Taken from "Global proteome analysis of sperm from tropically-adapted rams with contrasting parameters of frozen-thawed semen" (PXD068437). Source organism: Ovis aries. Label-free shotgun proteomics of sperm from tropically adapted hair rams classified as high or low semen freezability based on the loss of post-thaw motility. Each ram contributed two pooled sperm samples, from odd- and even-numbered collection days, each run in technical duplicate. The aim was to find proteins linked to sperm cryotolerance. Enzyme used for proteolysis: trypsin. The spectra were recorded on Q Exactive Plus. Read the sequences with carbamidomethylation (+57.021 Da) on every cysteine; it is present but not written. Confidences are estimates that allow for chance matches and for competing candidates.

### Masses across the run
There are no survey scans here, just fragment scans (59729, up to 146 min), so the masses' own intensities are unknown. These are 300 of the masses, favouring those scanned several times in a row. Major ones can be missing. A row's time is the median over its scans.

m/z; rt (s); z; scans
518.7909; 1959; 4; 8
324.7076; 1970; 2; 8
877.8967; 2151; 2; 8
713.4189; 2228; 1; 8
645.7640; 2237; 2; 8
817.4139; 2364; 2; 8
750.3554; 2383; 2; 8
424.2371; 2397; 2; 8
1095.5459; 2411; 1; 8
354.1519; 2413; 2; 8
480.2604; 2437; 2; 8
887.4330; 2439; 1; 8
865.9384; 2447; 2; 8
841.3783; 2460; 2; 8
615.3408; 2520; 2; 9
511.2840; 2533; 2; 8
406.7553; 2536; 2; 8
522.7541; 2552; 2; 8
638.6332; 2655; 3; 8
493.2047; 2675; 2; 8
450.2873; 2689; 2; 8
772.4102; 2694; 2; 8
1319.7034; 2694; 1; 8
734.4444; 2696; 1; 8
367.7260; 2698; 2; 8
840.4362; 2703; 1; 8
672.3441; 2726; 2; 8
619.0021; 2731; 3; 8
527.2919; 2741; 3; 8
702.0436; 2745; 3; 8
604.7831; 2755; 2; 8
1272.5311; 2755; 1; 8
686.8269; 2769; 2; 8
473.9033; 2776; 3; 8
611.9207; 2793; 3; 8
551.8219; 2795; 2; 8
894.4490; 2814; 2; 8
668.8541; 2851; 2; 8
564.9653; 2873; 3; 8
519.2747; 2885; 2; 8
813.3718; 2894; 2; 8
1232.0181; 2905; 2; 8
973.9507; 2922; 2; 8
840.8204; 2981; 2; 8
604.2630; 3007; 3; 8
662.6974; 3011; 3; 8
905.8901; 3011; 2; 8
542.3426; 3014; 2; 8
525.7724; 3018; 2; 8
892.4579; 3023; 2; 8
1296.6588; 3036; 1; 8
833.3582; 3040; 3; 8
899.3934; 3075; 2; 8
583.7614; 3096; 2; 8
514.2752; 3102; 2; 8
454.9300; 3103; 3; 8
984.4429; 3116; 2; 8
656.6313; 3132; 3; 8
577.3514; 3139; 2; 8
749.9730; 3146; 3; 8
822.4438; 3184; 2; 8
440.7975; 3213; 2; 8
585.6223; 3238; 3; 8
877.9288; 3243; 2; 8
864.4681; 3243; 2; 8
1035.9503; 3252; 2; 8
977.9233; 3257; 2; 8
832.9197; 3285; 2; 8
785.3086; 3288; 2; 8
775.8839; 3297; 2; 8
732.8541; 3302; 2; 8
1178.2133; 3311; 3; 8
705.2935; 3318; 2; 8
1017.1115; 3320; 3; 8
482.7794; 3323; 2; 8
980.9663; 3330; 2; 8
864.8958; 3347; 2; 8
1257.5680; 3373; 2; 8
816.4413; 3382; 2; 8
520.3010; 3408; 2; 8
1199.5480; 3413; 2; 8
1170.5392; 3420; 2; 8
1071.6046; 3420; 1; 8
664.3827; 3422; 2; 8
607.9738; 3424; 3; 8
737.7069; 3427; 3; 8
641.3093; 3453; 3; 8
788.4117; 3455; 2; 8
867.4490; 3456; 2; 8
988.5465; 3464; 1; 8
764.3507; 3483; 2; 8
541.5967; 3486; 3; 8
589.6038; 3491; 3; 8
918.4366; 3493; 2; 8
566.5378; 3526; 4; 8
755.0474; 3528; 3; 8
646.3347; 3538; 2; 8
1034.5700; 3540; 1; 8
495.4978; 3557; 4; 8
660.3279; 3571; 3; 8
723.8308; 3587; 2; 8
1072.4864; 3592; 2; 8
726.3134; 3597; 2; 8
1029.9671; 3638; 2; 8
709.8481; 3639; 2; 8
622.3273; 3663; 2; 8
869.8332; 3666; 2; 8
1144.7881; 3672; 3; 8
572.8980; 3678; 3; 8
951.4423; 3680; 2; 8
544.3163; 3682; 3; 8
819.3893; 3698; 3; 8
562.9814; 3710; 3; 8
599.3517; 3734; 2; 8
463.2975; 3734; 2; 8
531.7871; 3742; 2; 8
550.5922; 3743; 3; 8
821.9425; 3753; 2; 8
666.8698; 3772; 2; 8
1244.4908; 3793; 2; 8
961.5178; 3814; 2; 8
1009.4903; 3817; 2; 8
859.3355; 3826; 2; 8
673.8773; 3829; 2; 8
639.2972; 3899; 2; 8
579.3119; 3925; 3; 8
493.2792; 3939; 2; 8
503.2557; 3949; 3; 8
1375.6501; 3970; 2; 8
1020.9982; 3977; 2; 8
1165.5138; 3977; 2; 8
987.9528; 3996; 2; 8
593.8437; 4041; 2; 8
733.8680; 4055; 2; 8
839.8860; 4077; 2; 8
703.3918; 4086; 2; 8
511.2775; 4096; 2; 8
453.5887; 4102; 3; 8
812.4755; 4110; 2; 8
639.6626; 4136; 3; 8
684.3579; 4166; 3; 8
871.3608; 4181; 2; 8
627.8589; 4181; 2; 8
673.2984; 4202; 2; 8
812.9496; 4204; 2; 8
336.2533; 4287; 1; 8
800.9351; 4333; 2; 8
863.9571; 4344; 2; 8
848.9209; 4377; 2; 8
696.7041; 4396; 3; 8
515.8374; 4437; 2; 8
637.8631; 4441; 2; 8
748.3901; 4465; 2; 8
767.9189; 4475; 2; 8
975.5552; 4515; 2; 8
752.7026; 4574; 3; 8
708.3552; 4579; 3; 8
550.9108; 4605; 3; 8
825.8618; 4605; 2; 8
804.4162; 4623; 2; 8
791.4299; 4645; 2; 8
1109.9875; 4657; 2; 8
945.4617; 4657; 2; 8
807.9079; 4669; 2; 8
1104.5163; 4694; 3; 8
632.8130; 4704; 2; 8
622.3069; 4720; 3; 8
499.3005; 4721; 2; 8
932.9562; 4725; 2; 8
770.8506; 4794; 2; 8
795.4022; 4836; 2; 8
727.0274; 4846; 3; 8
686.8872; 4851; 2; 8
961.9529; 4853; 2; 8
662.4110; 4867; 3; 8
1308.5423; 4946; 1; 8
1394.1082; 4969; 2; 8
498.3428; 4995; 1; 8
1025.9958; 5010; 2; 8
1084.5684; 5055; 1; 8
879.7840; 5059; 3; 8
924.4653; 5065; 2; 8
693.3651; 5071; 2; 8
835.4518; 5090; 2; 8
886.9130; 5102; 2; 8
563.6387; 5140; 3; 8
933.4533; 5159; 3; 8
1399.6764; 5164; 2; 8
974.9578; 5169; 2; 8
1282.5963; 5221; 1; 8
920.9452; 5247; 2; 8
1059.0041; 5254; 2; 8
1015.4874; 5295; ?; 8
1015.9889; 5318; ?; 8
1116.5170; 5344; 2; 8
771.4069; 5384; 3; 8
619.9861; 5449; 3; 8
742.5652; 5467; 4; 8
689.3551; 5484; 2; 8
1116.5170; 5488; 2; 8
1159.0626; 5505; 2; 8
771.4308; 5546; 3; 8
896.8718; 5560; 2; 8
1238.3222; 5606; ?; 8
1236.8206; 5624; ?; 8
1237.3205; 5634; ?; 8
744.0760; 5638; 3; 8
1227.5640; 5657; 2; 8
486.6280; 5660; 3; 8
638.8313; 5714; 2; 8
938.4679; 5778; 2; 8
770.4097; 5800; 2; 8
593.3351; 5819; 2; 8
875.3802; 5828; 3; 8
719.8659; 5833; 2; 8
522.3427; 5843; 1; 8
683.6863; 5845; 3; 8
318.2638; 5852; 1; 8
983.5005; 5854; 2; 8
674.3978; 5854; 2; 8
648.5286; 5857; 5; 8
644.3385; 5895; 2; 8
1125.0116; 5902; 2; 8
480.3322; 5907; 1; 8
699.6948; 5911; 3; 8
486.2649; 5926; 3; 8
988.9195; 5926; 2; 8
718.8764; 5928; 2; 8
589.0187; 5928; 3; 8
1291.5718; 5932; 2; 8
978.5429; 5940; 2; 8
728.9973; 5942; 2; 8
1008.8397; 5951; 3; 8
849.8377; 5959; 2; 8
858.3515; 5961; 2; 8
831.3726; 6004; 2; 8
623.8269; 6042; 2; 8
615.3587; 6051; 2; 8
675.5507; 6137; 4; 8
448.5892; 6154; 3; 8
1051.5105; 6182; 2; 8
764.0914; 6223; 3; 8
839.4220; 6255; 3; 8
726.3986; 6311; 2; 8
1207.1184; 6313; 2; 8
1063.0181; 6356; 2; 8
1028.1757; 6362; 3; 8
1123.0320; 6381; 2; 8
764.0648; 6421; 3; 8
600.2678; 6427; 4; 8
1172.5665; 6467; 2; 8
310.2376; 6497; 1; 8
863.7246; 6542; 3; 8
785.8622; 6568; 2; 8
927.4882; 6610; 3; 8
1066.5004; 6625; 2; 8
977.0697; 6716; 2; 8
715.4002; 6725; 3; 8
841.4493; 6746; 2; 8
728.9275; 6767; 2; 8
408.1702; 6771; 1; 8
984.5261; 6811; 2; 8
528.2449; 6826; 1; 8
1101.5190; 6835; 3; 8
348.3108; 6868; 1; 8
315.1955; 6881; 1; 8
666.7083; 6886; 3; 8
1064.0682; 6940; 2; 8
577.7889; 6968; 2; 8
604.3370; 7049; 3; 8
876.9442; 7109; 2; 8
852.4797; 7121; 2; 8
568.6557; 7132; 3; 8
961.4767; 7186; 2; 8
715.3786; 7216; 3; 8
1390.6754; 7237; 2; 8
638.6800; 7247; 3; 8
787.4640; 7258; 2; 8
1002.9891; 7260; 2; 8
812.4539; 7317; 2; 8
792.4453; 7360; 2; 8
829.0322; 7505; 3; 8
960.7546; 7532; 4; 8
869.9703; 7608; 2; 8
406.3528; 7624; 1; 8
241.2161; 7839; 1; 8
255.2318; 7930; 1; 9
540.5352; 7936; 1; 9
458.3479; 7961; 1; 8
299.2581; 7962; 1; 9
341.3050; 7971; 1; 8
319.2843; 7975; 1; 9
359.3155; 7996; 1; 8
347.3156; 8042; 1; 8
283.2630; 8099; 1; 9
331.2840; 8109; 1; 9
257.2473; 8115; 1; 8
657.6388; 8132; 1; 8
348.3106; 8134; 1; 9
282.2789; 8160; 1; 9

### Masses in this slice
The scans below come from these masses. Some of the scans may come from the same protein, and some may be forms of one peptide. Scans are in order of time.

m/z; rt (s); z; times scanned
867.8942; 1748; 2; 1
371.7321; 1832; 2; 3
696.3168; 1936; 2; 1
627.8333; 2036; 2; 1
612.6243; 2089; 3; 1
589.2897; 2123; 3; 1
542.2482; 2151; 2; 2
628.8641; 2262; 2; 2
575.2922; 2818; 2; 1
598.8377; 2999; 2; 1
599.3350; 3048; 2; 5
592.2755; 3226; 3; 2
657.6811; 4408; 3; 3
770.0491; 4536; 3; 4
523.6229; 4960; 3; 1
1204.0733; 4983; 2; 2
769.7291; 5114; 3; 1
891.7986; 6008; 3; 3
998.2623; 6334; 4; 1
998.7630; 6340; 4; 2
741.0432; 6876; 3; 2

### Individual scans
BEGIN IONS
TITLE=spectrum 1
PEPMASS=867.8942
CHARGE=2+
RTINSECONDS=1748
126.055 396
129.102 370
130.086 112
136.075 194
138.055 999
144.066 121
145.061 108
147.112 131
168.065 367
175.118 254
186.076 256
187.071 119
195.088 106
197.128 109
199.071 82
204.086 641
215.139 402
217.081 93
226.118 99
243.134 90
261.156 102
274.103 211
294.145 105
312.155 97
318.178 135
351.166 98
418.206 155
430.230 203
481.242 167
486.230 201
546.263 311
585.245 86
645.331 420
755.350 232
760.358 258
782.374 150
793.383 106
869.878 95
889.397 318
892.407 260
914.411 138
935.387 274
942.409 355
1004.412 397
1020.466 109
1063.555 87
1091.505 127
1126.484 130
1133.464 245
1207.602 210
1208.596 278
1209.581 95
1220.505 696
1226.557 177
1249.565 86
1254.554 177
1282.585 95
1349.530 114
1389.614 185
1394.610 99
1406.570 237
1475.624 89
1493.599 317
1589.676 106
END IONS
Proposed peptide: (ac)-AESRPGAACPSQYGNK
Posterior probability: 0.99
Source protein: Testis expressed 26 (TEX26, A0AC11DEJ5)
Labelled peaks: [(129.102, "y_1-18"), (130.086, "y_1-17"), (136.075, "immonium Y"), (147.112, "y_1"), (261.156, "y_2"), (318.178, "y_3"), (481.242, "y_4"), (486.230, "b_4"), (782.374, "b_8"), (793.383, "y_7"), (914.411, "a_9"), (942.409, "b_9"), (1126.484, "b_11"), (1226.557, "a_12"), (1249.565, "y_12"), (1254.554, "b_12")]

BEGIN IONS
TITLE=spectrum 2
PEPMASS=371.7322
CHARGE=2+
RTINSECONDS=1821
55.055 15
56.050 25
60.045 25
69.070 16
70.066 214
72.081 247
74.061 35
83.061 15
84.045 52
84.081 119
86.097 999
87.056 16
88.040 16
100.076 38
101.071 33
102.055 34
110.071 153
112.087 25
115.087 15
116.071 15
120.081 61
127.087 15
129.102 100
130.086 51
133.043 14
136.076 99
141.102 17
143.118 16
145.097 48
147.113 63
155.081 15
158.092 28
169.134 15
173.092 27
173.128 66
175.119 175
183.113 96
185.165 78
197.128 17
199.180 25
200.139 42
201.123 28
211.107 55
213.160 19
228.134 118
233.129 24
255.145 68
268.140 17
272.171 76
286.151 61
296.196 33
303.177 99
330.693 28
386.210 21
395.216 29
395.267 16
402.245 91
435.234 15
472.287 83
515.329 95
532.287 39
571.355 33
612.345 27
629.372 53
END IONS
Proposed peptide: VGALVQR
Posterior probability: 0.85
Source protein: Melanotransferrin (JEQ12_001462, A0A836D7H8)
Labelled peaks: [(72.081, "immonium V"), (84.045, "immonium Q-17"), (86.097, "immonium L/I"), (101.071, "immonium Q"), (112.087, "immonium R-17"), (129.102, "a_2"), (158.092, "y_1-17"), (175.119, "y_1"), (185.165, "LV-28 internal"), (200.139, "a_3"), (213.160, "LV internal"), (228.134, "b_3"), (286.151, "y_2-17"), (303.177, "y_2"), (402.245, "y_3"), (515.329, "y_4")]

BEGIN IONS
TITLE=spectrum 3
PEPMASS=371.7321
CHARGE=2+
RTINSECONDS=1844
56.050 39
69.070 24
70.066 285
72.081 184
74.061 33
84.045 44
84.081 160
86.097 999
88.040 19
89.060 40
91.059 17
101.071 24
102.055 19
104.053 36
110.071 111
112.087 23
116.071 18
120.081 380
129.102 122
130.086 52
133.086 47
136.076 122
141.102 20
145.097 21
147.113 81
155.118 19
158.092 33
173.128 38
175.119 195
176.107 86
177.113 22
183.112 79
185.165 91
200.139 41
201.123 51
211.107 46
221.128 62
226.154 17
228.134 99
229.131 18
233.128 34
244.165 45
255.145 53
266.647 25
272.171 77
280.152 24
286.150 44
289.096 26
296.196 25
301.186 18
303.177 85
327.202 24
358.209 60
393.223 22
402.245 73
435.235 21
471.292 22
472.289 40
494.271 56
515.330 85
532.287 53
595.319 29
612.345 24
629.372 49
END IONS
Same precursor as scan 2 and at about the same time. Recurring here: scan 2's b_3, y_1, y_2, y_3 and y_4.
Proposed peptide: VGALVQR
Posterior probability: 0.90
Source protein: Melanotransferrin (JEQ12_001462, A0A836D7H8)
Labelled peaks: [(72.081, "immonium V"), (84.045, "immonium Q-17"), (86.097, "immonium L/I"), (101.071, "immonium Q"), (112.087, "immonium R-17"), (129.102, "a_2"), (158.092, "y_1-17"), (175.119, "y_1"), (200.139, "a_3"), (228.134, "b_3"), (286.150, "y_2-17"), (303.177, "y_2"), (402.245, "y_3"), (515.330, "y_4")]

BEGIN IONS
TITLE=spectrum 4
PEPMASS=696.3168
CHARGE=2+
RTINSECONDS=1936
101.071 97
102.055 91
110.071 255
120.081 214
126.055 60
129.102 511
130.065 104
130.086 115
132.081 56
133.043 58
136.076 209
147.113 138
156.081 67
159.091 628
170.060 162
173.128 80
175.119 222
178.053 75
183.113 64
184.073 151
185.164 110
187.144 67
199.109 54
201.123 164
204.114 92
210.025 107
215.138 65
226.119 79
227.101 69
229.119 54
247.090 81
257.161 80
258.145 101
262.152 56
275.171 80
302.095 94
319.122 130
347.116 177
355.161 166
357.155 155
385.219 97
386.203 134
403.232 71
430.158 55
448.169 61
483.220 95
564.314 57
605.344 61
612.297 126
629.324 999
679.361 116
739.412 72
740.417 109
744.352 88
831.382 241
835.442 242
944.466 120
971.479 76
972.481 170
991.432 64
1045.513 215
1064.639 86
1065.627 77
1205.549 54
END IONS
Proposed peptide: WCTISDPEQQK
Posterior probability: 0.99
Source protein: Melanotransferrin (JEQ12_001462, A0A836D7H8)
Labelled peaks: [(101.071, "immonium Q"), (102.055, "immonium E"), (129.102, "y_1-18"), (130.086, "y_1-17"), (133.043, "immonium C(cam)"), (147.113, "y_1"), (159.091, "immonium W"), (173.128, "IS-28 internal"), (183.113, "IS-18 internal"), (187.144, "TI-28 internal"), (199.109, "PE-28 internal"), (201.123, "IS internal"), (215.138, "TI internal"), (227.101, "PE internal"), (257.161, "y_2-18"), (258.145, "y_2-17"), (275.171, "y_2"), (319.122, "a_2"), (347.116, "b_2"), (355.161, "PEQ internal"), (385.219, "y_3-18"), (386.203, "y_3-17"), (403.232, "y_3"), (430.158, "b_3-18"), (448.169, "b_3"), (483.220, "PEQQ internal"), (612.297, "y_5-17"), (629.324, "y_5"), (744.352, "y_6"), (831.382, "y_7"), (944.466, "y_8"), (1045.513, "y_9"), (1205.549, "y_10")]

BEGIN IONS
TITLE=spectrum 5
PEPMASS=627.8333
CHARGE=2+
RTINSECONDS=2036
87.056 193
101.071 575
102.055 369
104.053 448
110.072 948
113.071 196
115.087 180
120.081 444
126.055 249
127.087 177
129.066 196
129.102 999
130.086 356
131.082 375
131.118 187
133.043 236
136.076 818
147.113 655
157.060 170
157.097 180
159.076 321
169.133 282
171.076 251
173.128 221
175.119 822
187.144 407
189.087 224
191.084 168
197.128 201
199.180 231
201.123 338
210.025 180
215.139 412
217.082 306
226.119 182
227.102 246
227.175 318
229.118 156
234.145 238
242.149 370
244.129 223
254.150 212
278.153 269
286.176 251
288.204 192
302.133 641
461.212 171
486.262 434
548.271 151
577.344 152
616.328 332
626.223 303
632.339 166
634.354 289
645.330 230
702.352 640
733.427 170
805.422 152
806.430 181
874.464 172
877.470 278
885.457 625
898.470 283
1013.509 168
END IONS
Proposed peptide: LQQPATSWAPR
Posterior probability: 0.90
Source protein: Uncharacterized protein (A0AC11DML5)
Labelled peaks: [(101.071, "immonium Q"), (175.119, "y_1"), (242.149, "b_2"), (885.457, "y_8"), (1013.509, "y_9")]

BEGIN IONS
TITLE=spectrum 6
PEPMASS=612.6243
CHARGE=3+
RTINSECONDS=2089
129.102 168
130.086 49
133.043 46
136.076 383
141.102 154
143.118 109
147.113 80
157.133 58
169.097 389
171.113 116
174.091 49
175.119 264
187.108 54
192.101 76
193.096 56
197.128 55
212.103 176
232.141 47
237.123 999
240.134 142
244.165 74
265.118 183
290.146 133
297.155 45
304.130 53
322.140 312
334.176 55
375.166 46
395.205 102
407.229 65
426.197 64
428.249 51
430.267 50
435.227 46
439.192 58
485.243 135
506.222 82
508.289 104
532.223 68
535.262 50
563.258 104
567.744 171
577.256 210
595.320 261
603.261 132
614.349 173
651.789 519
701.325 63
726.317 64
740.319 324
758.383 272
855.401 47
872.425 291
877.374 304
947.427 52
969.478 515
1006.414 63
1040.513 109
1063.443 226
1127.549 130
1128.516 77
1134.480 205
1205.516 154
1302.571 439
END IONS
Proposed peptide: TYGLVPAAGEHYASEDR
Posterior probability: 0.99
Source protein: Melanotransferrin (JEQ12_001462, A0A836D7H8)
Labelled peaks: [(136.076, "immonium Y"), (141.102, "PA-28 internal"), (143.118, "GL-28 internal"), (169.097, "PA internal"), (171.113, "GL internal"), (175.119, "y_1"), (197.128, "VP internal"), (237.123, "a_2"), (240.134, "PAA internal"), (265.118, "b_2"), (290.146, "y_2"), (297.155, "PAAG internal"), (304.130, "b_3-18"), (322.140, "b_3"), (334.176, "YGL internal"), (407.229, "a_4"), (426.197, "PAAGE internal"), (435.227, "b_4"), (439.192, "y_7(2+)"), (506.222, "y_4"), (532.223, "y_9(2+)"), (563.258, "PAAGEH internal"), (567.744, "y_10(2+)"), (577.256, "y_5"), (603.261, "y_11(2+)"), (651.789, "y_12(2+)"), (701.325, "y_13(2+)"), (740.319, "y_6"), (877.374, "y_7"), (1006.414, "y_8"), (1063.443, "y_9"), (1134.480, "y_10"), (1205.516, "y_11"), (1302.571, "y_12")]

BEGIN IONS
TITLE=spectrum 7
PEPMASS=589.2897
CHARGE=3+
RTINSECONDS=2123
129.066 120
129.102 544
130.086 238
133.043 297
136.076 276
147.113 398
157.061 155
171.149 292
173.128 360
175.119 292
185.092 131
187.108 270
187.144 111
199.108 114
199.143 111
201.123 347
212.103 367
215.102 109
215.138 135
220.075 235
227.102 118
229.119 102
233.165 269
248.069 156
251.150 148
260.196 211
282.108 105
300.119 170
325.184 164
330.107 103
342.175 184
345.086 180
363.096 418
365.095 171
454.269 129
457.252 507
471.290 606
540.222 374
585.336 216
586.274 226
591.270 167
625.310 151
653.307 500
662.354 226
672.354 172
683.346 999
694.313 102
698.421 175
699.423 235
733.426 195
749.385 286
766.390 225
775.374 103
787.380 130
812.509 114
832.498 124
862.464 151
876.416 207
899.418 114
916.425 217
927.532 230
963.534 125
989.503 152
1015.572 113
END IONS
Proposed peptide: HLCEILTTDPEGGPAR
Posterior probability: 0.99
Source protein: Rhophilin associated tail protein 1 like (ROPN1L, A0AC11CAZ5)
Labelled peaks: [(133.043, "immonium C(cam)"), (175.119, "y_1"), (212.103, "GGP internal"), (251.150, "b_2"), (342.175, "y_7(2+)"), (457.252, "y_5"), (540.222, "b_4"), (625.310, "a_5"), (653.307, "b_5"), (683.346, "y_7"), (766.390, "b_6"), (899.418, "y_9")]

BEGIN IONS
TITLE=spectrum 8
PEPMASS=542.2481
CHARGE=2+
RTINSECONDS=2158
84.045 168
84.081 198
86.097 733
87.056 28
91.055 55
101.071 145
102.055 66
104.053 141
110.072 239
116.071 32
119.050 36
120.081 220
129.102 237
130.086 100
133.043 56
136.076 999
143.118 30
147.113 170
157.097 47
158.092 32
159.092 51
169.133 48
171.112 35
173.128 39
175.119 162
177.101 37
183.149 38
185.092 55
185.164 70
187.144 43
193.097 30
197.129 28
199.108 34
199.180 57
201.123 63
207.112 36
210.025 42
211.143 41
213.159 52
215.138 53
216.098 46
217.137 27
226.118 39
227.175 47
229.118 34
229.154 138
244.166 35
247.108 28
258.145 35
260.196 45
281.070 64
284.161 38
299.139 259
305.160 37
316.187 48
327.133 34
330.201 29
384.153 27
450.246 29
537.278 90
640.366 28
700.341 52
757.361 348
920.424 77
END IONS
Proposed peptide: YYGYSGAFR
Posterior probability: 0.99
Source protein: Melanotransferrin (JEQ12_001462, A0A836D7H8)
Labelled peaks: [(120.081, "immonium F"), (136.076, "immonium Y"), (158.092, "y_1-17"), (175.119, "y_1"), (216.098, "SGA internal"), (299.139, "a_2"), (305.160, "y_2-17"), (327.133, "b_2"), (384.153, "b_3"), (450.246, "y_4"), (537.278, "y_5"), (700.341, "y_6"), (757.361, "y_7"), (920.424, "y_8")]

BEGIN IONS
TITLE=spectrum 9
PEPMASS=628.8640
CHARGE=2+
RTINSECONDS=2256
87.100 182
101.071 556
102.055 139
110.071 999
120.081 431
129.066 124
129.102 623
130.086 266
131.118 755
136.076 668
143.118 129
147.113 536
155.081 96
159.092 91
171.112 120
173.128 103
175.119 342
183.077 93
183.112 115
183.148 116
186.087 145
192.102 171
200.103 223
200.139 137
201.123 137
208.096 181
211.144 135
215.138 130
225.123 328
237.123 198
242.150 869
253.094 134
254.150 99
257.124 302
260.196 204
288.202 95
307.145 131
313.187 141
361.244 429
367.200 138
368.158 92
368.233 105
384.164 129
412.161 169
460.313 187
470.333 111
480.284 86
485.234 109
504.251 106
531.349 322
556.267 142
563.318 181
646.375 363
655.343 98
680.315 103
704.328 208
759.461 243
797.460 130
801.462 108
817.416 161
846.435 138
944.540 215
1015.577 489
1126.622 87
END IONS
Proposed peptide: IQAGQIDAVTLK
Posterior probability: 0.99
Source protein: Melanotransferrin (JEQ12_001462, A0A836D7H8)
Labelled peaks: [(101.071, "immonium Q"), (129.102, "y_1-18"), (130.086, "y_1-17"), (147.113, "y_1"), (225.123, "b_2-17"), (242.150, "b_2"), (257.124, "QAG internal"), (260.196, "y_2"), (313.187, "b_3"), (361.244, "y_3"), (460.313, "y_4"), (531.349, "y_5"), (563.318, "y_11-18(2+)"), (646.375, "y_6"), (759.461, "y_7"), (944.540, "y_9"), (1015.577, "y_10")]

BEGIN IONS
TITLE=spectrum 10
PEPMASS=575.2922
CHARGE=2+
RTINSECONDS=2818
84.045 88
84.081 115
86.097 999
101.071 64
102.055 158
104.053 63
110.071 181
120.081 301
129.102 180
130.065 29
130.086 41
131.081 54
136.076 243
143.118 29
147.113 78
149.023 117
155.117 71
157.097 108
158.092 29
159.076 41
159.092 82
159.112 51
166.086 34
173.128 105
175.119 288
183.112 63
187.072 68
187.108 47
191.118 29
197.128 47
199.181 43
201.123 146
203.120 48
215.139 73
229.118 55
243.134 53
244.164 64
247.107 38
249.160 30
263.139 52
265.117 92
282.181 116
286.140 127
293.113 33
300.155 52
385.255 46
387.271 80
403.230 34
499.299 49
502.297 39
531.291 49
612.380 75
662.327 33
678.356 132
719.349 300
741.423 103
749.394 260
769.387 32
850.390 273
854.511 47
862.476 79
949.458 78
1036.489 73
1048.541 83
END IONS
Proposed peptide: LSVMGCDVLR
Posterior probability: 0.99
Source protein: Melanotransferrin (JEQ12_001462, A0A836D7H8)
Labelled peaks: [(86.097, "immonium L/I"), (104.053, "immonium M"), (158.092, "y_1-17"), (159.112, "SV-28 internal"), (173.128, "a_2"), (175.119, "y_1"), (183.112, "b_2-18"), (187.108, "SV internal"), (201.123, "b_2"), (282.181, "b_3-18"), (387.271, "y_3"), (502.297, "y_4"), (662.327, "y_5"), (719.349, "y_6"), (850.390, "y_7"), (949.458, "y_8"), (1036.489, "y_9")]

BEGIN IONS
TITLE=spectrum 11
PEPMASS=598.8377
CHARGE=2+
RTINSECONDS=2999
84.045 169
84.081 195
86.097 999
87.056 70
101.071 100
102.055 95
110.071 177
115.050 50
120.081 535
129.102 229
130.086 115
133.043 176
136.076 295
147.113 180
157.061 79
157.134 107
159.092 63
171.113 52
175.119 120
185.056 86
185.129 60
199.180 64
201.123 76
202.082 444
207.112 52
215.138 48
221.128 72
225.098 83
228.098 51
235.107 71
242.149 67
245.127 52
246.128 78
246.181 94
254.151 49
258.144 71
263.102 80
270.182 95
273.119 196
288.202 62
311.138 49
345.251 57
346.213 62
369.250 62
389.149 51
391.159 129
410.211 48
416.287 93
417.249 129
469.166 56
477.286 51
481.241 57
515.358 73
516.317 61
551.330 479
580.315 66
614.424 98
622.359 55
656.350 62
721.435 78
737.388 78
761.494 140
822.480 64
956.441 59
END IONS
Proposed peptide: SNAYFVVAVVK
Posterior probability: 0.99
Source protein: Melanotransferrin (JEQ12_001462, A0A836D7H8)
Labelled peaks: [(84.081, "immonium K-17"), (87.056, "immonium N"), (120.081, "immonium F"), (129.102, "y_1-18"), (130.086, "y_1-17"), (136.076, "immonium Y"), (147.113, "y_1"), (185.056, "b_2-17"), (202.082, "b_2"), (245.127, "a_3"), (246.181, "y_2"), (270.182, "VVA internal"), (273.119, "b_3"), (345.251, "y_3"), (346.213, "FVV internal"), (369.250, "VVAV internal"), (410.211, "YFV internal"), (416.287, "y_4"), (417.249, "FVVA internal"), (481.241, "AYFV internal"), (515.358, "y_5"), (614.424, "y_6"), (761.494, "y_7")]

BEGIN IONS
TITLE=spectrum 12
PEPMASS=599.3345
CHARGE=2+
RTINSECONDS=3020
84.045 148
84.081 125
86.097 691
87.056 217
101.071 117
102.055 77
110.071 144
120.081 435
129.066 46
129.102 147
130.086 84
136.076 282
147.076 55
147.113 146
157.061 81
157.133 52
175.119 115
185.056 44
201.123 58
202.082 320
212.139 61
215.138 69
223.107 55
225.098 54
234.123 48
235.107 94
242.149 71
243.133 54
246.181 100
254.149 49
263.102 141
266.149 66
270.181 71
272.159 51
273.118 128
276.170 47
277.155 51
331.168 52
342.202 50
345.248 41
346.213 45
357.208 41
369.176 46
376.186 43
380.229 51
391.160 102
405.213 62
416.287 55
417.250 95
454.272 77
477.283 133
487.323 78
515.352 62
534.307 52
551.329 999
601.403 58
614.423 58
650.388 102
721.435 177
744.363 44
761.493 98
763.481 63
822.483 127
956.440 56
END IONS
Proposed peptide: SNAYFVVAVVK via the M+1 peak
Posterior probability: 0.90
Source protein: Melanotransferrin (JEQ12_001462, A0A836D7H8)
Labelled peaks: [(84.081, "immonium K-17"), (87.056, "immonium N"), (120.081, "immonium F"), (129.102, "y_1-18"), (130.086, "y_1-17"), (136.076, "immonium Y"), (147.113, "y_1"), (185.056, "b_2-17"), (202.082, "b_2"), (246.181, "y_2"), (270.181, "VVA internal"), (273.118, "b_3"), (345.248, "y_3"), (346.213, "FVV internal"), (416.287, "y_4"), (417.250, "FVVA internal"), (454.272, "y_8-17(2+)"), (515.352, "y_5"), (614.423, "y_6"), (761.493, "y_7")]

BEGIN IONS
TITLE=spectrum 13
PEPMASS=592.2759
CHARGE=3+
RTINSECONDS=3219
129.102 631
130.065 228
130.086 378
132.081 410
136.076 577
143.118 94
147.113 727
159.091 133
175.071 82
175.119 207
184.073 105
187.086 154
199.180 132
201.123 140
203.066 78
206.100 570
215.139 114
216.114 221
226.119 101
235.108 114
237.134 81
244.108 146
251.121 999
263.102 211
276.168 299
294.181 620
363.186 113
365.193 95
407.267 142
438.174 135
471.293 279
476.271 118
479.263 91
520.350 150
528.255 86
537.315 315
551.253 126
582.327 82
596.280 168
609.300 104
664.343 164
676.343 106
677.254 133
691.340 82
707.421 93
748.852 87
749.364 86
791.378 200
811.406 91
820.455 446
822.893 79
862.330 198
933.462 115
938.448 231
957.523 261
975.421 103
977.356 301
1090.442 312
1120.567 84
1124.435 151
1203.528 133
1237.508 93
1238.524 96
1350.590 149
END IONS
Proposed peptide: MFDSSSYHGQDLLFK
Posterior probability: 0.99
Source protein: Melanotransferrin (JEQ12_001462, A0A836D7H8)
Labelled peaks: [(129.102, "y_1-18"), (130.086, "y_1-17"), (136.076, "immonium Y"), (147.113, "y_1"), (251.121, "a_2"), (276.168, "y_2-18"), (294.181, "y_2"), (407.267, "y_3"), (438.174, "HGQD internal"), (479.263, "y_8(2+)"), (520.350, "y_4"), (691.340, "y_12(2+)"), (748.852, "y_13(2+)"), (820.455, "y_7"), (957.523, "y_8"), (1120.567, "y_9")]

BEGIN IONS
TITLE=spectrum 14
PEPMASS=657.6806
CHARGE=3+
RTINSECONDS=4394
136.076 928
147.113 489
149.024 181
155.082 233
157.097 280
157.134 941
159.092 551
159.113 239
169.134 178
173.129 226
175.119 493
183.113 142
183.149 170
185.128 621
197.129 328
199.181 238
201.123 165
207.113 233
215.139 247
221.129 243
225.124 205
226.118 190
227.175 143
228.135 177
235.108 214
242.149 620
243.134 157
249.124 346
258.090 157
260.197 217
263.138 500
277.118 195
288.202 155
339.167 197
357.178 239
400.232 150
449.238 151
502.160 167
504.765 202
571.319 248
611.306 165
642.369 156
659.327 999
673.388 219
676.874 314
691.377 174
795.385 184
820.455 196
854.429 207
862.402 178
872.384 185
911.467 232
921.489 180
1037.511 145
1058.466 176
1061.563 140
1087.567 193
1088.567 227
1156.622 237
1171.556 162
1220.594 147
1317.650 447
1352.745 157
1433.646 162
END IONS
Proposed peptide: ALLQLDPCEDKIEWIK
Posterior probability: 0.90
Source protein: Rhophilin associated tail protein 1 like (ROPN1L, A0AC11CAZ5)
Labelled peaks: [(147.113, "y_1"), (157.134, "a_2"), (159.092, "immonium W"), (185.128, "b_2"), (260.197, "y_2"), (357.178, "QLD internal"), (502.160, "DPCE internal"), (659.327, "y_10(2+)"), (911.467, "b_8"), (1220.594, "y_9"), (1317.650, "y_10")]

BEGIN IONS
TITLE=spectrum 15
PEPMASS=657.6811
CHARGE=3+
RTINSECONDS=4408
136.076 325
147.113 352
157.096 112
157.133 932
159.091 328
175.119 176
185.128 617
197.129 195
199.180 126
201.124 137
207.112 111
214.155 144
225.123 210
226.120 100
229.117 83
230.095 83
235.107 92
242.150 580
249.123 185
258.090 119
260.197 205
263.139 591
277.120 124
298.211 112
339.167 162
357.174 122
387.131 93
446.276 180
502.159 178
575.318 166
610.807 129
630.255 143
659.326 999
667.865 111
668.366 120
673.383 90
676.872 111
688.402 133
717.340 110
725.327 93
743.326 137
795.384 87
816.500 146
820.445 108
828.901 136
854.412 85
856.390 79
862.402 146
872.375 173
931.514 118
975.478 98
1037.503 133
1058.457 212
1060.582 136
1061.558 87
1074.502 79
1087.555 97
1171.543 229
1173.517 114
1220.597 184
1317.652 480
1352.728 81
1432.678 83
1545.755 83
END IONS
Same precursor as scan 14 and at about the same time. Recurring here: scan 14's b_2, y_1, y_2, y_9, y_10 and y_10(2+).
Proposed peptide: ALLQLDPCEDKIEWIK
Posterior probability: 0.99
Source protein: Rhophilin associated tail protein 1 like (ROPN1L, A0AC11CAZ5)
Labelled peaks: [(147.113, "y_1"), (157.133, "a_2"), (159.091, "immonium W"), (185.128, "b_2"), (201.124, "LD-28 internal"), (214.155, "LQ-28 internal"), (229.117, "LD internal"), (230.095, "PC-28 internal"), (242.150, "LQ internal"), (258.090, "PC internal"), (260.197, "y_2"), (298.211, "b_3"), (357.174, "QLD internal"), (387.131, "PCE internal"), (446.276, "y_3"), (502.159, "DPCE internal"), (575.318, "y_4"), (610.807, "y_9(2+)"), (630.255, "PCEDK internal"), (659.326, "y_10(2+)"), (688.402, "y_5"), (816.500, "y_6"), (828.901, "y_13-17(2+)"), (931.514, "y_7"), (1220.597, "y_9"), (1317.652, "y_10"), (1432.678, "y_11"), (1545.755, "y_12")]

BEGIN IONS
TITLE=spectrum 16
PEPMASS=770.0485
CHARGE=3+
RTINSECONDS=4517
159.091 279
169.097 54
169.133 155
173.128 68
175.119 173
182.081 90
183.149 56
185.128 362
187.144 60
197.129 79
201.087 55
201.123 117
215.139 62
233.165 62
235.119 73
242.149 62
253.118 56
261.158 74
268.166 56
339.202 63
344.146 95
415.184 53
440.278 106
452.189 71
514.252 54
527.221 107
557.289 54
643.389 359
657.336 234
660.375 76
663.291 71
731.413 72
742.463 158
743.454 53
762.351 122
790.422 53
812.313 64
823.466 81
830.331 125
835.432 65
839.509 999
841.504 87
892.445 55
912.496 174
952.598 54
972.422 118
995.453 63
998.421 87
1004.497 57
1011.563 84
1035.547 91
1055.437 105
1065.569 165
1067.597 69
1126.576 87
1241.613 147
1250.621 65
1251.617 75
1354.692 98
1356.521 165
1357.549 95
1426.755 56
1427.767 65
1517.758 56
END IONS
Proposed peptide: SCHPGFGSPAGWDIPVGALVQR
Posterior probability: 0.90
Source protein: Melanotransferrin (JEQ12_001462, A0A836D7H8)
Labelled peaks: [(159.091, "immonium W"), (175.119, "y_1"), (242.149, "GAL internal"), (643.389, "y_6"), (742.463, "y_7"), (812.313, "b_8-18"), (830.331, "b_8"), (839.509, "y_8"), (952.598, "y_9"), (998.421, "b_10"), (1055.437, "b_11"), (1356.521, "b_13")]

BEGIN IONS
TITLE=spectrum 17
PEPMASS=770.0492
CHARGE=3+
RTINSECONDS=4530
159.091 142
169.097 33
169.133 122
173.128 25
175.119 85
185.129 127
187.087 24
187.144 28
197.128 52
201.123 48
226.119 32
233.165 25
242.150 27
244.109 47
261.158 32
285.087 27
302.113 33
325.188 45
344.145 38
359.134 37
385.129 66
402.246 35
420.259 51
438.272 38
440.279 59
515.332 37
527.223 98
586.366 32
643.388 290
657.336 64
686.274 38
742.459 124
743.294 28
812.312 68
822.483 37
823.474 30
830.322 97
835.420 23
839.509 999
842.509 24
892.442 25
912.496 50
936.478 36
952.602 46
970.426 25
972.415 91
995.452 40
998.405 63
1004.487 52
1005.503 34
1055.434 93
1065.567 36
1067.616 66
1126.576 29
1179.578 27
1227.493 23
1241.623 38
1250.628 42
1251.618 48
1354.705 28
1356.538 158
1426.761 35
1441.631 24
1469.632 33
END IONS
The same precursor as scan 16 and at about the same time. Shared peaks include scan 16's b_10, b_11, b_13, y_1, y_6, y_7, y_8 and y_9.
Proposed peptide: SCHPGFGSPAGWDIPVGALVQR
Posterior probability: 0.99
Source protein: Melanotransferrin (JEQ12_001462, A0A836D7H8)
Labelled peaks: [(159.091, "immonium W"), (169.097, "PA internal"), (169.133, "PV-28 internal"), (175.119, "y_1"), (185.129, "AL internal"), (197.128, "PV internal"), (226.119, "PAG internal"), (242.150, "GAL internal"), (244.109, "GW internal"), (302.113, "WD internal"), (325.188, "PVGA internal"), (359.134, "GWD internal"), (385.129, "b_3"), (402.246, "y_3"), (420.259, "y_8(2+)"), (438.272, "PVGAL internal"), (515.332, "y_4"), (527.223, "PAGWD internal"), (586.366, "y_5"), (643.388, "y_6"), (686.274, "b_6"), (742.459, "y_7"), (743.294, "b_7"), (812.312, "b_8-18"), (822.483, "y_8-17"), (830.322, "b_8"), (839.509, "y_8"), (952.602, "y_9"), (970.426, "a_10"), (998.405, "b_10"), (1055.434, "b_11"), (1067.616, "y_10"), (1356.538, "b_13"), (1441.631, "a_14"), (1469.632, "b_14")]

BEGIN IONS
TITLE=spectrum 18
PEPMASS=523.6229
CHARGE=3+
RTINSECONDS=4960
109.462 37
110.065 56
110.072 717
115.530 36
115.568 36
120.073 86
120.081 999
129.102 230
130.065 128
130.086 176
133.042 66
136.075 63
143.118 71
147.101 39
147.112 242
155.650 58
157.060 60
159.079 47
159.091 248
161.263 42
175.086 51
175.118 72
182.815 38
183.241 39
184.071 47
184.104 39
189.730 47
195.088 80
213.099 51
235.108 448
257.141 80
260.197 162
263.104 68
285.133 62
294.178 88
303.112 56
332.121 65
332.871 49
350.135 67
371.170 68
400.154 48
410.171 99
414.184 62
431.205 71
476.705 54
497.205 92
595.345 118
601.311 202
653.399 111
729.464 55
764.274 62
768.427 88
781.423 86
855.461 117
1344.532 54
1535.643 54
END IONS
Proposed peptide: KNGMIGLSDFFVLK
Posterior probability: 0.99
Source protein: Rhophilin associated tail protein 1 like (ROPN1L, A0AC11CAZ5)
Labelled peaks: [(120.081, "immonium F"), (129.102, "y_1-18"), (130.086, "y_1-17"), (147.112, "y_1"), (260.197, "y_2"), (303.112, "NGM internal"), (332.121, "SDF-18 internal"), (350.135, "SDF internal"), (410.171, "DFF internal"), (414.184, "b_4-17"), (431.205, "b_4"), (497.205, "SDFF internal"), (601.311, "b_6"), (653.399, "y_5"), (768.427, "y_6"), (855.461, "y_7")]

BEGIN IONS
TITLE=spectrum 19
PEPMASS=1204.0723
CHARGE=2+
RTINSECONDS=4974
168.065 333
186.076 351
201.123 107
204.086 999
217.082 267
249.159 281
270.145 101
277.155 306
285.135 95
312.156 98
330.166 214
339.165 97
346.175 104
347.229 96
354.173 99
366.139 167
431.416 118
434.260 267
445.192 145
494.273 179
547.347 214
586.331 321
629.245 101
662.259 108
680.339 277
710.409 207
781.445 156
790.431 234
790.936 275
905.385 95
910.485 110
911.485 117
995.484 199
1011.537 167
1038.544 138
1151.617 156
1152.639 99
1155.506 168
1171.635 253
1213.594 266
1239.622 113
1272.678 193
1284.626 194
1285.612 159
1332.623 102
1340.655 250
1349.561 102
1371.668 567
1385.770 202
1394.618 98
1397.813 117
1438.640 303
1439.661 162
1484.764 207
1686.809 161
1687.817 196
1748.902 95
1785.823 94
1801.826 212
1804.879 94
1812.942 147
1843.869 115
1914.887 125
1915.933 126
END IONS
Proposed peptide: YLSELDSDISASDTEAYLSSLK
Posterior probability: 0.99
Source protein: Rhophilin associated tail protein 1 like (ROPN1L, A0AC11CAZ5)
Labelled peaks: [(249.159, "a_2"), (277.155, "b_2"), (312.156, "LSE-18 internal"), (330.166, "LSE internal"), (346.175, "b_3-18"), (347.229, "y_3"), (434.260, "y_4"), (445.192, "SELD internal"), (547.347, "y_5"), (710.409, "y_6"), (781.445, "y_7"), (905.385, "b_8-18"), (910.485, "y_8"), (911.485, "y_8 13C"), (1011.537, "y_9"), (1213.594, "y_11"), (1284.626, "y_12"), (1371.668, "y_13"), (1484.764, "y_14"), (1686.809, "y_16"), (1687.817, "y_16 13C"), (1801.826, "y_17")]

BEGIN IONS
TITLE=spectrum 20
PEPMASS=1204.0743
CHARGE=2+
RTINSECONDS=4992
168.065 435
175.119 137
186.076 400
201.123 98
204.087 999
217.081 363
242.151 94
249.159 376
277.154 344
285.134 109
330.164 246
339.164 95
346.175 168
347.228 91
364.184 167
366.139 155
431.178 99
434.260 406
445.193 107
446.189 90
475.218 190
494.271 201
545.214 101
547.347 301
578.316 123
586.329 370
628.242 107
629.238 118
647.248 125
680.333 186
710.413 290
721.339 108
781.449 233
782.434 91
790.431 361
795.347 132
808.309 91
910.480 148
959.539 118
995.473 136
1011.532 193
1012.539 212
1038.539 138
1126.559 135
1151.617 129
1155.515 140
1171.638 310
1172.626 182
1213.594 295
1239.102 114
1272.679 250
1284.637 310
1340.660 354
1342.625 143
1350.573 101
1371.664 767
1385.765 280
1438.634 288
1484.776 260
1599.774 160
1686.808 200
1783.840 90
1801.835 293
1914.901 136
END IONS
Same precursor as scan 19 and at about the same time. The peaks in common include that scan's y_7, y_8, y_9, y_11, y_12, y_13, y_16 and y_17.
Proposed peptide: YLSELDSDISASDTEAYLSSLK
Posterior probability: 0.99
Source protein: Rhophilin associated tail protein 1 like (ROPN1L, A0AC11CAZ5)
Labelled peaks: [(201.123, "LS internal"), (217.081, "SE internal"), (249.159, "a_2"), (277.154, "b_2"), (330.164, "LSE internal"), (346.175, "b_3-18"), (347.228, "y_3"), (364.184, "b_3"), (431.178, "LDSD internal"), (434.260, "y_4"), (445.193, "SELD internal"), (475.218, "b_4-18"), (547.347, "y_5"), (710.413, "y_6"), (721.339, "b_6"), (781.449, "y_7"), (910.480, "y_8"), (1011.532, "y_9"), (1012.539, "y_9 13C"), (1126.559, "y_10"), (1213.594, "y_11"), (1284.637, "y_12"), (1371.664, "y_13"), (1599.774, "y_15"), (1686.808, "y_16"), (1783.840, "y_17-18"), (1801.835, "y_17"), (1914.901, "y_18")]

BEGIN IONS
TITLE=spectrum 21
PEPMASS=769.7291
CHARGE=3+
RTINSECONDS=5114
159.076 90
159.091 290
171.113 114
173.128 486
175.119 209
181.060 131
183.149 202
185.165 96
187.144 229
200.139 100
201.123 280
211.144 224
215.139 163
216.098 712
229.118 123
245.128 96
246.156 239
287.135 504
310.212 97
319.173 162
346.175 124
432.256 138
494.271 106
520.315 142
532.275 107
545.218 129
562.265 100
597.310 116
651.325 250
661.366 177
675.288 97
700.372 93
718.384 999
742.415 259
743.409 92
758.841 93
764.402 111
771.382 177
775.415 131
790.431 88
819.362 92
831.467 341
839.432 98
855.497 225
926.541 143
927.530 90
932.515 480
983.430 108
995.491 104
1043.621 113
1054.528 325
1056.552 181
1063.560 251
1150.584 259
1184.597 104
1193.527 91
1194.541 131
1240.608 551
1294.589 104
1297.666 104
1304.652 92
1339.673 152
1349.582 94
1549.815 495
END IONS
Proposed peptide: SQAVGDSLPLVWSQLEHVDAR
Posterior probability: 0.99
Source protein: Uncharacterized protein (A0AC11DML5)
Labelled peaks: [(159.091, "immonium W"), (175.119, "y_1"), (216.098, "b_2"), (246.156, "y_2"), (287.135, "b_3"), (310.212, "PLV internal"), (597.310, "y_5"), (775.415, "y_13(2+)"), (839.432, "y_7"), (1054.528, "y_9"), (1240.608, "y_10"), (1339.673, "y_11"), (1549.815, "y_13")]

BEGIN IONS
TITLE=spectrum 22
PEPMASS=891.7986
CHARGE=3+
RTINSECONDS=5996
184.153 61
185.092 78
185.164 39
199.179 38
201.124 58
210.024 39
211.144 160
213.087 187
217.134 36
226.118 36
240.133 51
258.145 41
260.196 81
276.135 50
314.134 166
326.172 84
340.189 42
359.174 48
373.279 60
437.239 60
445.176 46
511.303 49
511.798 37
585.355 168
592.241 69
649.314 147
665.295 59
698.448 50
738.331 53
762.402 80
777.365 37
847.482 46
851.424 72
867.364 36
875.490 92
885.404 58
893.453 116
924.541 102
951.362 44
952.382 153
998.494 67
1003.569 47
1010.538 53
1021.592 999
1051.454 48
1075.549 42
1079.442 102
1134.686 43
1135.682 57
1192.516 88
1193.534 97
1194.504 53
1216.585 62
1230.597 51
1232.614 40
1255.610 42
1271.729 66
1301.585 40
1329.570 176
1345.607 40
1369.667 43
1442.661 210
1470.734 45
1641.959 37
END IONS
Proposed peptide: PLPDTMFCAQQIHIPPELPDILK
Posterior probability: 0.90
Source protein: Rhophilin associated tail protein 1 like (ROPN1L, A0AC11CAZ5)
Labelled peaks: [(211.144, "b_2"), (260.196, "y_2"), (314.134, "PDT internal"), (326.172, "LPD internal"), (340.189, "PEL internal"), (373.279, "y_3"), (437.239, "IPPE internal"), (445.176, "PDTM internal"), (511.303, "y_9(2+)"), (585.355, "y_5"), (592.241, "PDTMF internal"), (649.314, "PPELPD internal"), (698.448, "y_6"), (847.482, "y_15-18(2+)"), (924.541, "y_8"), (1003.569, "y_9-18"), (1021.592, "y_9"), (1075.549, "y_18(2+)"), (1134.686, "y_10"), (1135.682, "y_10 13C"), (1255.610, "b_22-17(2+)"), (1271.729, "y_11")]

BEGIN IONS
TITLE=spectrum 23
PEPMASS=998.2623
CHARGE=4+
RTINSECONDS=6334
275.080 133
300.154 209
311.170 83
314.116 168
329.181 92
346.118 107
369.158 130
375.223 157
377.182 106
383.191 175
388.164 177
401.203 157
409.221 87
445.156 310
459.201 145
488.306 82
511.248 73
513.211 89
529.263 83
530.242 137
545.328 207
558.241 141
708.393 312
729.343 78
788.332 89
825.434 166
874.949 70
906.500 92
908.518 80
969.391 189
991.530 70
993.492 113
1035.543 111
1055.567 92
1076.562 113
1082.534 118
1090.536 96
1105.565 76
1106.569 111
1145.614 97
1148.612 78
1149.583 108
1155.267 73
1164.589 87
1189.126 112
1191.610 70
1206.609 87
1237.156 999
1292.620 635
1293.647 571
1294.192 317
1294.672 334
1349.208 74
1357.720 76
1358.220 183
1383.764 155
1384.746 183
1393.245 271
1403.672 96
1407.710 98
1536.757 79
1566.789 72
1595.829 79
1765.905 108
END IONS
Proposed peptide: AEVTQFAACNLAQIPSHAVMVRPDTNIFTVYGLLDK
Posterior probability: 0.90
Source protein: Melanotransferrin (JEQ12_001462, A0A836D7H8)
Labelled peaks: [(300.154, "b_3"), (311.170, "VTQ-18 internal"), (329.181, "VTQ internal"), (346.118, "ACN internal"), (375.223, "y_3"), (377.182, "TQF internal"), (383.191, "b_4-18"), (388.164, "CNL internal"), (401.203, "b_4"), (459.201, "ACNL internal"), (488.306, "y_4"), (511.248, "b_5-18"), (529.263, "b_5"), (545.328, "y_5"), (708.393, "y_6"), (729.343, "b_7-18"), (908.518, "y_8"), (991.530, "y_17(2+)"), (1055.567, "y_9"), (1076.562, "y_19(2+)"), (1105.565, "y_30(3+)"), (1237.156, "y_22(2+)"), (1349.208, "y_24-17(2+)"), (1357.720, "y_24(2+)"), (1358.220, "y_24(2+) 13C"), (1383.764, "y_12"), (1384.746, "y_25-17(2+)"), (1393.245, "y_25(2+)"), (1595.829, "y_14")]

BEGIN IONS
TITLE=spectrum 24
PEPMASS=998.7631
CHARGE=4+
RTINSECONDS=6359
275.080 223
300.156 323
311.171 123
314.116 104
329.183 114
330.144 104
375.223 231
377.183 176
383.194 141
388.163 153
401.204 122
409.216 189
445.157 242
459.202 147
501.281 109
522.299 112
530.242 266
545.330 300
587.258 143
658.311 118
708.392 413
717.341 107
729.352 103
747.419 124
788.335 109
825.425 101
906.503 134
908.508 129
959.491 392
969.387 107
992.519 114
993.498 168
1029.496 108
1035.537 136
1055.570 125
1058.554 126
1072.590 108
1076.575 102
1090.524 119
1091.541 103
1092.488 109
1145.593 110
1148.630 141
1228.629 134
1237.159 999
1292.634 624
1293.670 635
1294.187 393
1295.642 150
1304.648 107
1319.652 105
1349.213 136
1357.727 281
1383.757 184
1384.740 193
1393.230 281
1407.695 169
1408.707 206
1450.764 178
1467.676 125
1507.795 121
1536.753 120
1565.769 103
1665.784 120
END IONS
Proposed peptide: AEVTQFAACNLAQIPSHAVMVRPDTNIFTVYGLLDK via the M+2 peak
Posterior probability: 0.90
Source protein: Melanotransferrin (JEQ12_001462, A0A836D7H8)
Labelled peaks: [(275.080, "CN internal"), (300.156, "b_3"), (311.171, "VTQ-18 internal"), (329.183, "VTQ internal"), (375.223, "y_3"), (377.183, "TQF internal"), (383.194, "b_4-18"), (388.163, "CNL internal"), (401.204, "b_4"), (459.202, "ACNL internal"), (545.330, "y_5"), (658.311, "b_6-18"), (708.392, "y_6"), (729.352, "b_7-18"), (908.508, "y_8"), (1055.570, "y_9"), (1076.575, "y_19(2+)"), (1092.488, "b_10"), (1228.629, "y_22-17(2+)"), (1237.159, "y_22(2+)"), (1293.670, "y_23(2+)"), (1295.642, "b_24-17(2+)"), (1349.213, "y_24-17(2+)"), (1357.727, "y_24(2+)"), (1383.757, "y_12"), (1384.740, "y_25-17(2+)"), (1393.230, "y_25(2+)")]

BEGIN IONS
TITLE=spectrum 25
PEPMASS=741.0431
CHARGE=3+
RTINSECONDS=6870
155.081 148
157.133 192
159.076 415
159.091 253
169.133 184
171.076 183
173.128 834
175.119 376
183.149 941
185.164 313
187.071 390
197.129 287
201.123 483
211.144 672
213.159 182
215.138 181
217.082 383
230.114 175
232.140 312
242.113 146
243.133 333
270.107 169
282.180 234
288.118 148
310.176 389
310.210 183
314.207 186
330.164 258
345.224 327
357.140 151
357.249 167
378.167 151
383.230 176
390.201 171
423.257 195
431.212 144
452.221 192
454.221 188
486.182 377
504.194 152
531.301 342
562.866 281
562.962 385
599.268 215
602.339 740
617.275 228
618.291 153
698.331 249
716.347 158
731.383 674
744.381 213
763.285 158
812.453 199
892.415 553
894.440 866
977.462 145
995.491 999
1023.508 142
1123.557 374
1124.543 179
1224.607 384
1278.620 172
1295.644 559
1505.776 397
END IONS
Proposed peptide: DATSELVPIATQTYEAWLGR
Posterior probability: 0.99
Source protein: Melanotransferrin (JEQ12_001462, A0A836D7H8)
Labelled peaks: [(159.076, "a_2"), (159.091, "immonium W"), (169.133, "VP-28 internal"), (175.119, "y_1"), (183.149, "PI-28 internal"), (185.164, "LV-28 internal"), (187.071, "b_2"), (197.129, "VP internal"), (211.144, "PI internal"), (213.159, "LV internal"), (215.138, "EL-28 internal"), (217.082, "SE internal"), (230.114, "TQ internal"), (232.140, "y_2"), (243.133, "EL internal"), (270.107, "b_3-18"), (282.180, "PIA internal"), (288.118, "b_3"), (310.210, "LVP internal"), (330.164, "SEL internal"), (345.224, "y_3"), (357.140, "b_4-18"), (383.230, "PIAT internal"), (431.212, "TSEL internal"), (486.182, "b_5-18"), (504.194, "b_5"), (531.301, "y_4"), (599.268, "b_6-18"), (602.339, "y_5"), (617.275, "b_6"), (698.331, "b_7-18"), (716.347, "b_7"), (731.383, "y_6"), (744.381, "y_13-18(2+)"), (894.440, "y_7"), (995.491, "y_8"), (1123.557, "y_9"), (1224.607, "y_10"), (1278.620, "y_11-17"), (1295.644, "y_11"), (1505.776, "y_13")]

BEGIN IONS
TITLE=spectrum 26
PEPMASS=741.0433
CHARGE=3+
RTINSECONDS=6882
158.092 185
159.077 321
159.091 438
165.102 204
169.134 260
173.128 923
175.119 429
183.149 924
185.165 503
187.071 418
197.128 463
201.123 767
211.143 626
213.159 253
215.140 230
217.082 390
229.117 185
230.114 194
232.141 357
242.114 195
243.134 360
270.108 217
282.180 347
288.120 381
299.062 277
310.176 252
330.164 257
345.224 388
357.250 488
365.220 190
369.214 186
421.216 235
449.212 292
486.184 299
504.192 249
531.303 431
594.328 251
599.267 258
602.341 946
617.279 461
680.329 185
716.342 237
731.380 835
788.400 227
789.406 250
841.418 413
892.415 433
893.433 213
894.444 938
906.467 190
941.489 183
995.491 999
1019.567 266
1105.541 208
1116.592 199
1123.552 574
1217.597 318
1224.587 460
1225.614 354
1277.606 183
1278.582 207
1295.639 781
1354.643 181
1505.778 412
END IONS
The same precursor as scan 25 and at about the same time. The peaks in common include that scan's y_5, y_6, y_7, y_8, y_9, y_10, y_11 and y_13.
Proposed peptide: DATSELVPIATQTYEAWLGR
Posterior probability: 0.99
Source protein: Melanotransferrin (JEQ12_001462, A0A836D7H8)
Labelled peaks: [(158.092, "y_1-17"), (159.077, "a_2"), (159.091, "immonium W"), (169.134, "VP-28 internal"), (175.119, "y_1"), (183.149, "PI-28 internal"), (185.165, "LV-28 internal"), (187.071, "b_2"), (197.128, "VP internal"), (211.143, "PI internal"), (213.159, "LV internal"), (215.140, "EL-28 internal"), (217.082, "SE internal"), (230.114, "TQ internal"), (232.141, "y_2"), (243.134, "EL internal"), (270.108, "b_3-18"), (282.180, "PIA internal"), (288.120, "b_3"), (330.164, "SEL internal"), (345.224, "y_3"), (486.184, "b_5-18"), (504.192, "b_5"), (531.303, "y_4"), (599.267, "b_6-18"), (602.341, "y_5"), (617.279, "b_6"), (716.342, "b_7"), (731.380, "y_6"), (894.444, "y_7"), (995.491, "y_8"), (1105.541, "y_9-18"), (1123.552, "y_9"), (1224.587, "y_10"), (1277.606, "y_11-18"), (1295.639, "y_11"), (1505.778, "y_13")]

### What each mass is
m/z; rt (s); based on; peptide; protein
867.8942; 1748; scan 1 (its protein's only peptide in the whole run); (ac)-AESRPGAACPSQYGNK; TEX26 (rests on one peptide)
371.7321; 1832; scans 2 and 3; VGALVQR; Melanotransferrin (A0A836D7H8)
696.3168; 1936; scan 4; WCTISDPEQQK; Melanotransferrin (A0A836D7H8)
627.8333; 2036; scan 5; LQQPATSWAPR; Uncharacterized protein (A0AC11DML5)
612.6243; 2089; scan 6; TYGLVPAAGEHYASEDR; Melanotransferrin (A0A836D7H8)
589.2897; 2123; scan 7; HLCEILTTDPEGGPAR; ROPN1L
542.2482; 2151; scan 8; YYGYSGAFR; Melanotransferrin (A0A836D7H8)
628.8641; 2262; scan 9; IQAGQIDAVTLK; Melanotransferrin (A0A836D7H8)
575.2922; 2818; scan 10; LSVMGCDVLR; Melanotransferrin (A0A836D7H8)
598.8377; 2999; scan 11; SNAYFVVAVVK; Melanotransferrin (A0A836D7H8)
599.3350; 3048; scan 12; SNAYFVVAVVK via the M+1 peak; Melanotransferrin (A0A836D7H8)
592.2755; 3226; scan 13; MFDSSSYHGQDLLFK; Melanotransferrin (A0A836D7H8)
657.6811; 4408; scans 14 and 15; ALLQLDPCEDKIEWIK; ROPN1L
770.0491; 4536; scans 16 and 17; SCHPGFGSPAGWDIPVGALVQR; Melanotransferrin (A0A836D7H8)
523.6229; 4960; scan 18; KNGMIGLSDFFVLK; ROPN1L
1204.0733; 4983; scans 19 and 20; YLSELDSDISASDTEAYLSSLK; ROPN1L
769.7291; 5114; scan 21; SQAVGDSLPLVWSQLEHVDAR; Uncharacterized protein (A0AC11DML5)
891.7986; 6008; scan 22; PLPDTMFCAQQIHIPPELPDILK; ROPN1L
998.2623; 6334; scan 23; AEVTQFAACNLAQIPSHAVMVRPDTNIFTVYGLLDK; Melanotransferrin (A0A836D7H8)
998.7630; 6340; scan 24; AEVTQFAACNLAQIPSHAVMVRPDTNIFTVYGLLDK via the M+2 peak; Melanotransferrin (A0A836D7H8)
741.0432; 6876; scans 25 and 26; DATSELVPIATQTYEAWLGR; Melanotransferrin (A0A836D7H8)

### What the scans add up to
- Scans 2, 3, 4, 6, 8, 9, 10, 11, 12, 13, 16, 17, 23, 24, 25 and 26: 11 peptides of Melanotransferrin (JEQ12_001462, A0A836D7H8). These scans cover residues 5-15, 133-142, 307-326, 390-401, 411-438, 455-476, 533-541, 589-624 and 640-654 of its 1326 residues.
- Scans 5 and 21: 2 peptides of Uncharacterized protein (A0AC11DML5). These scans cover residues 156-166 and 225-245 of its 851 residues.
- Scans 7, 14, 15, 18, 19, 20 and 22: 5 peptides of Rhophilin associated tail protein 1 like (ROPN1L, A0AC11CAZ5). These scans cover residues 2-24, 113-128, 147-162, 174-195 and 202-215 of its 218 residues.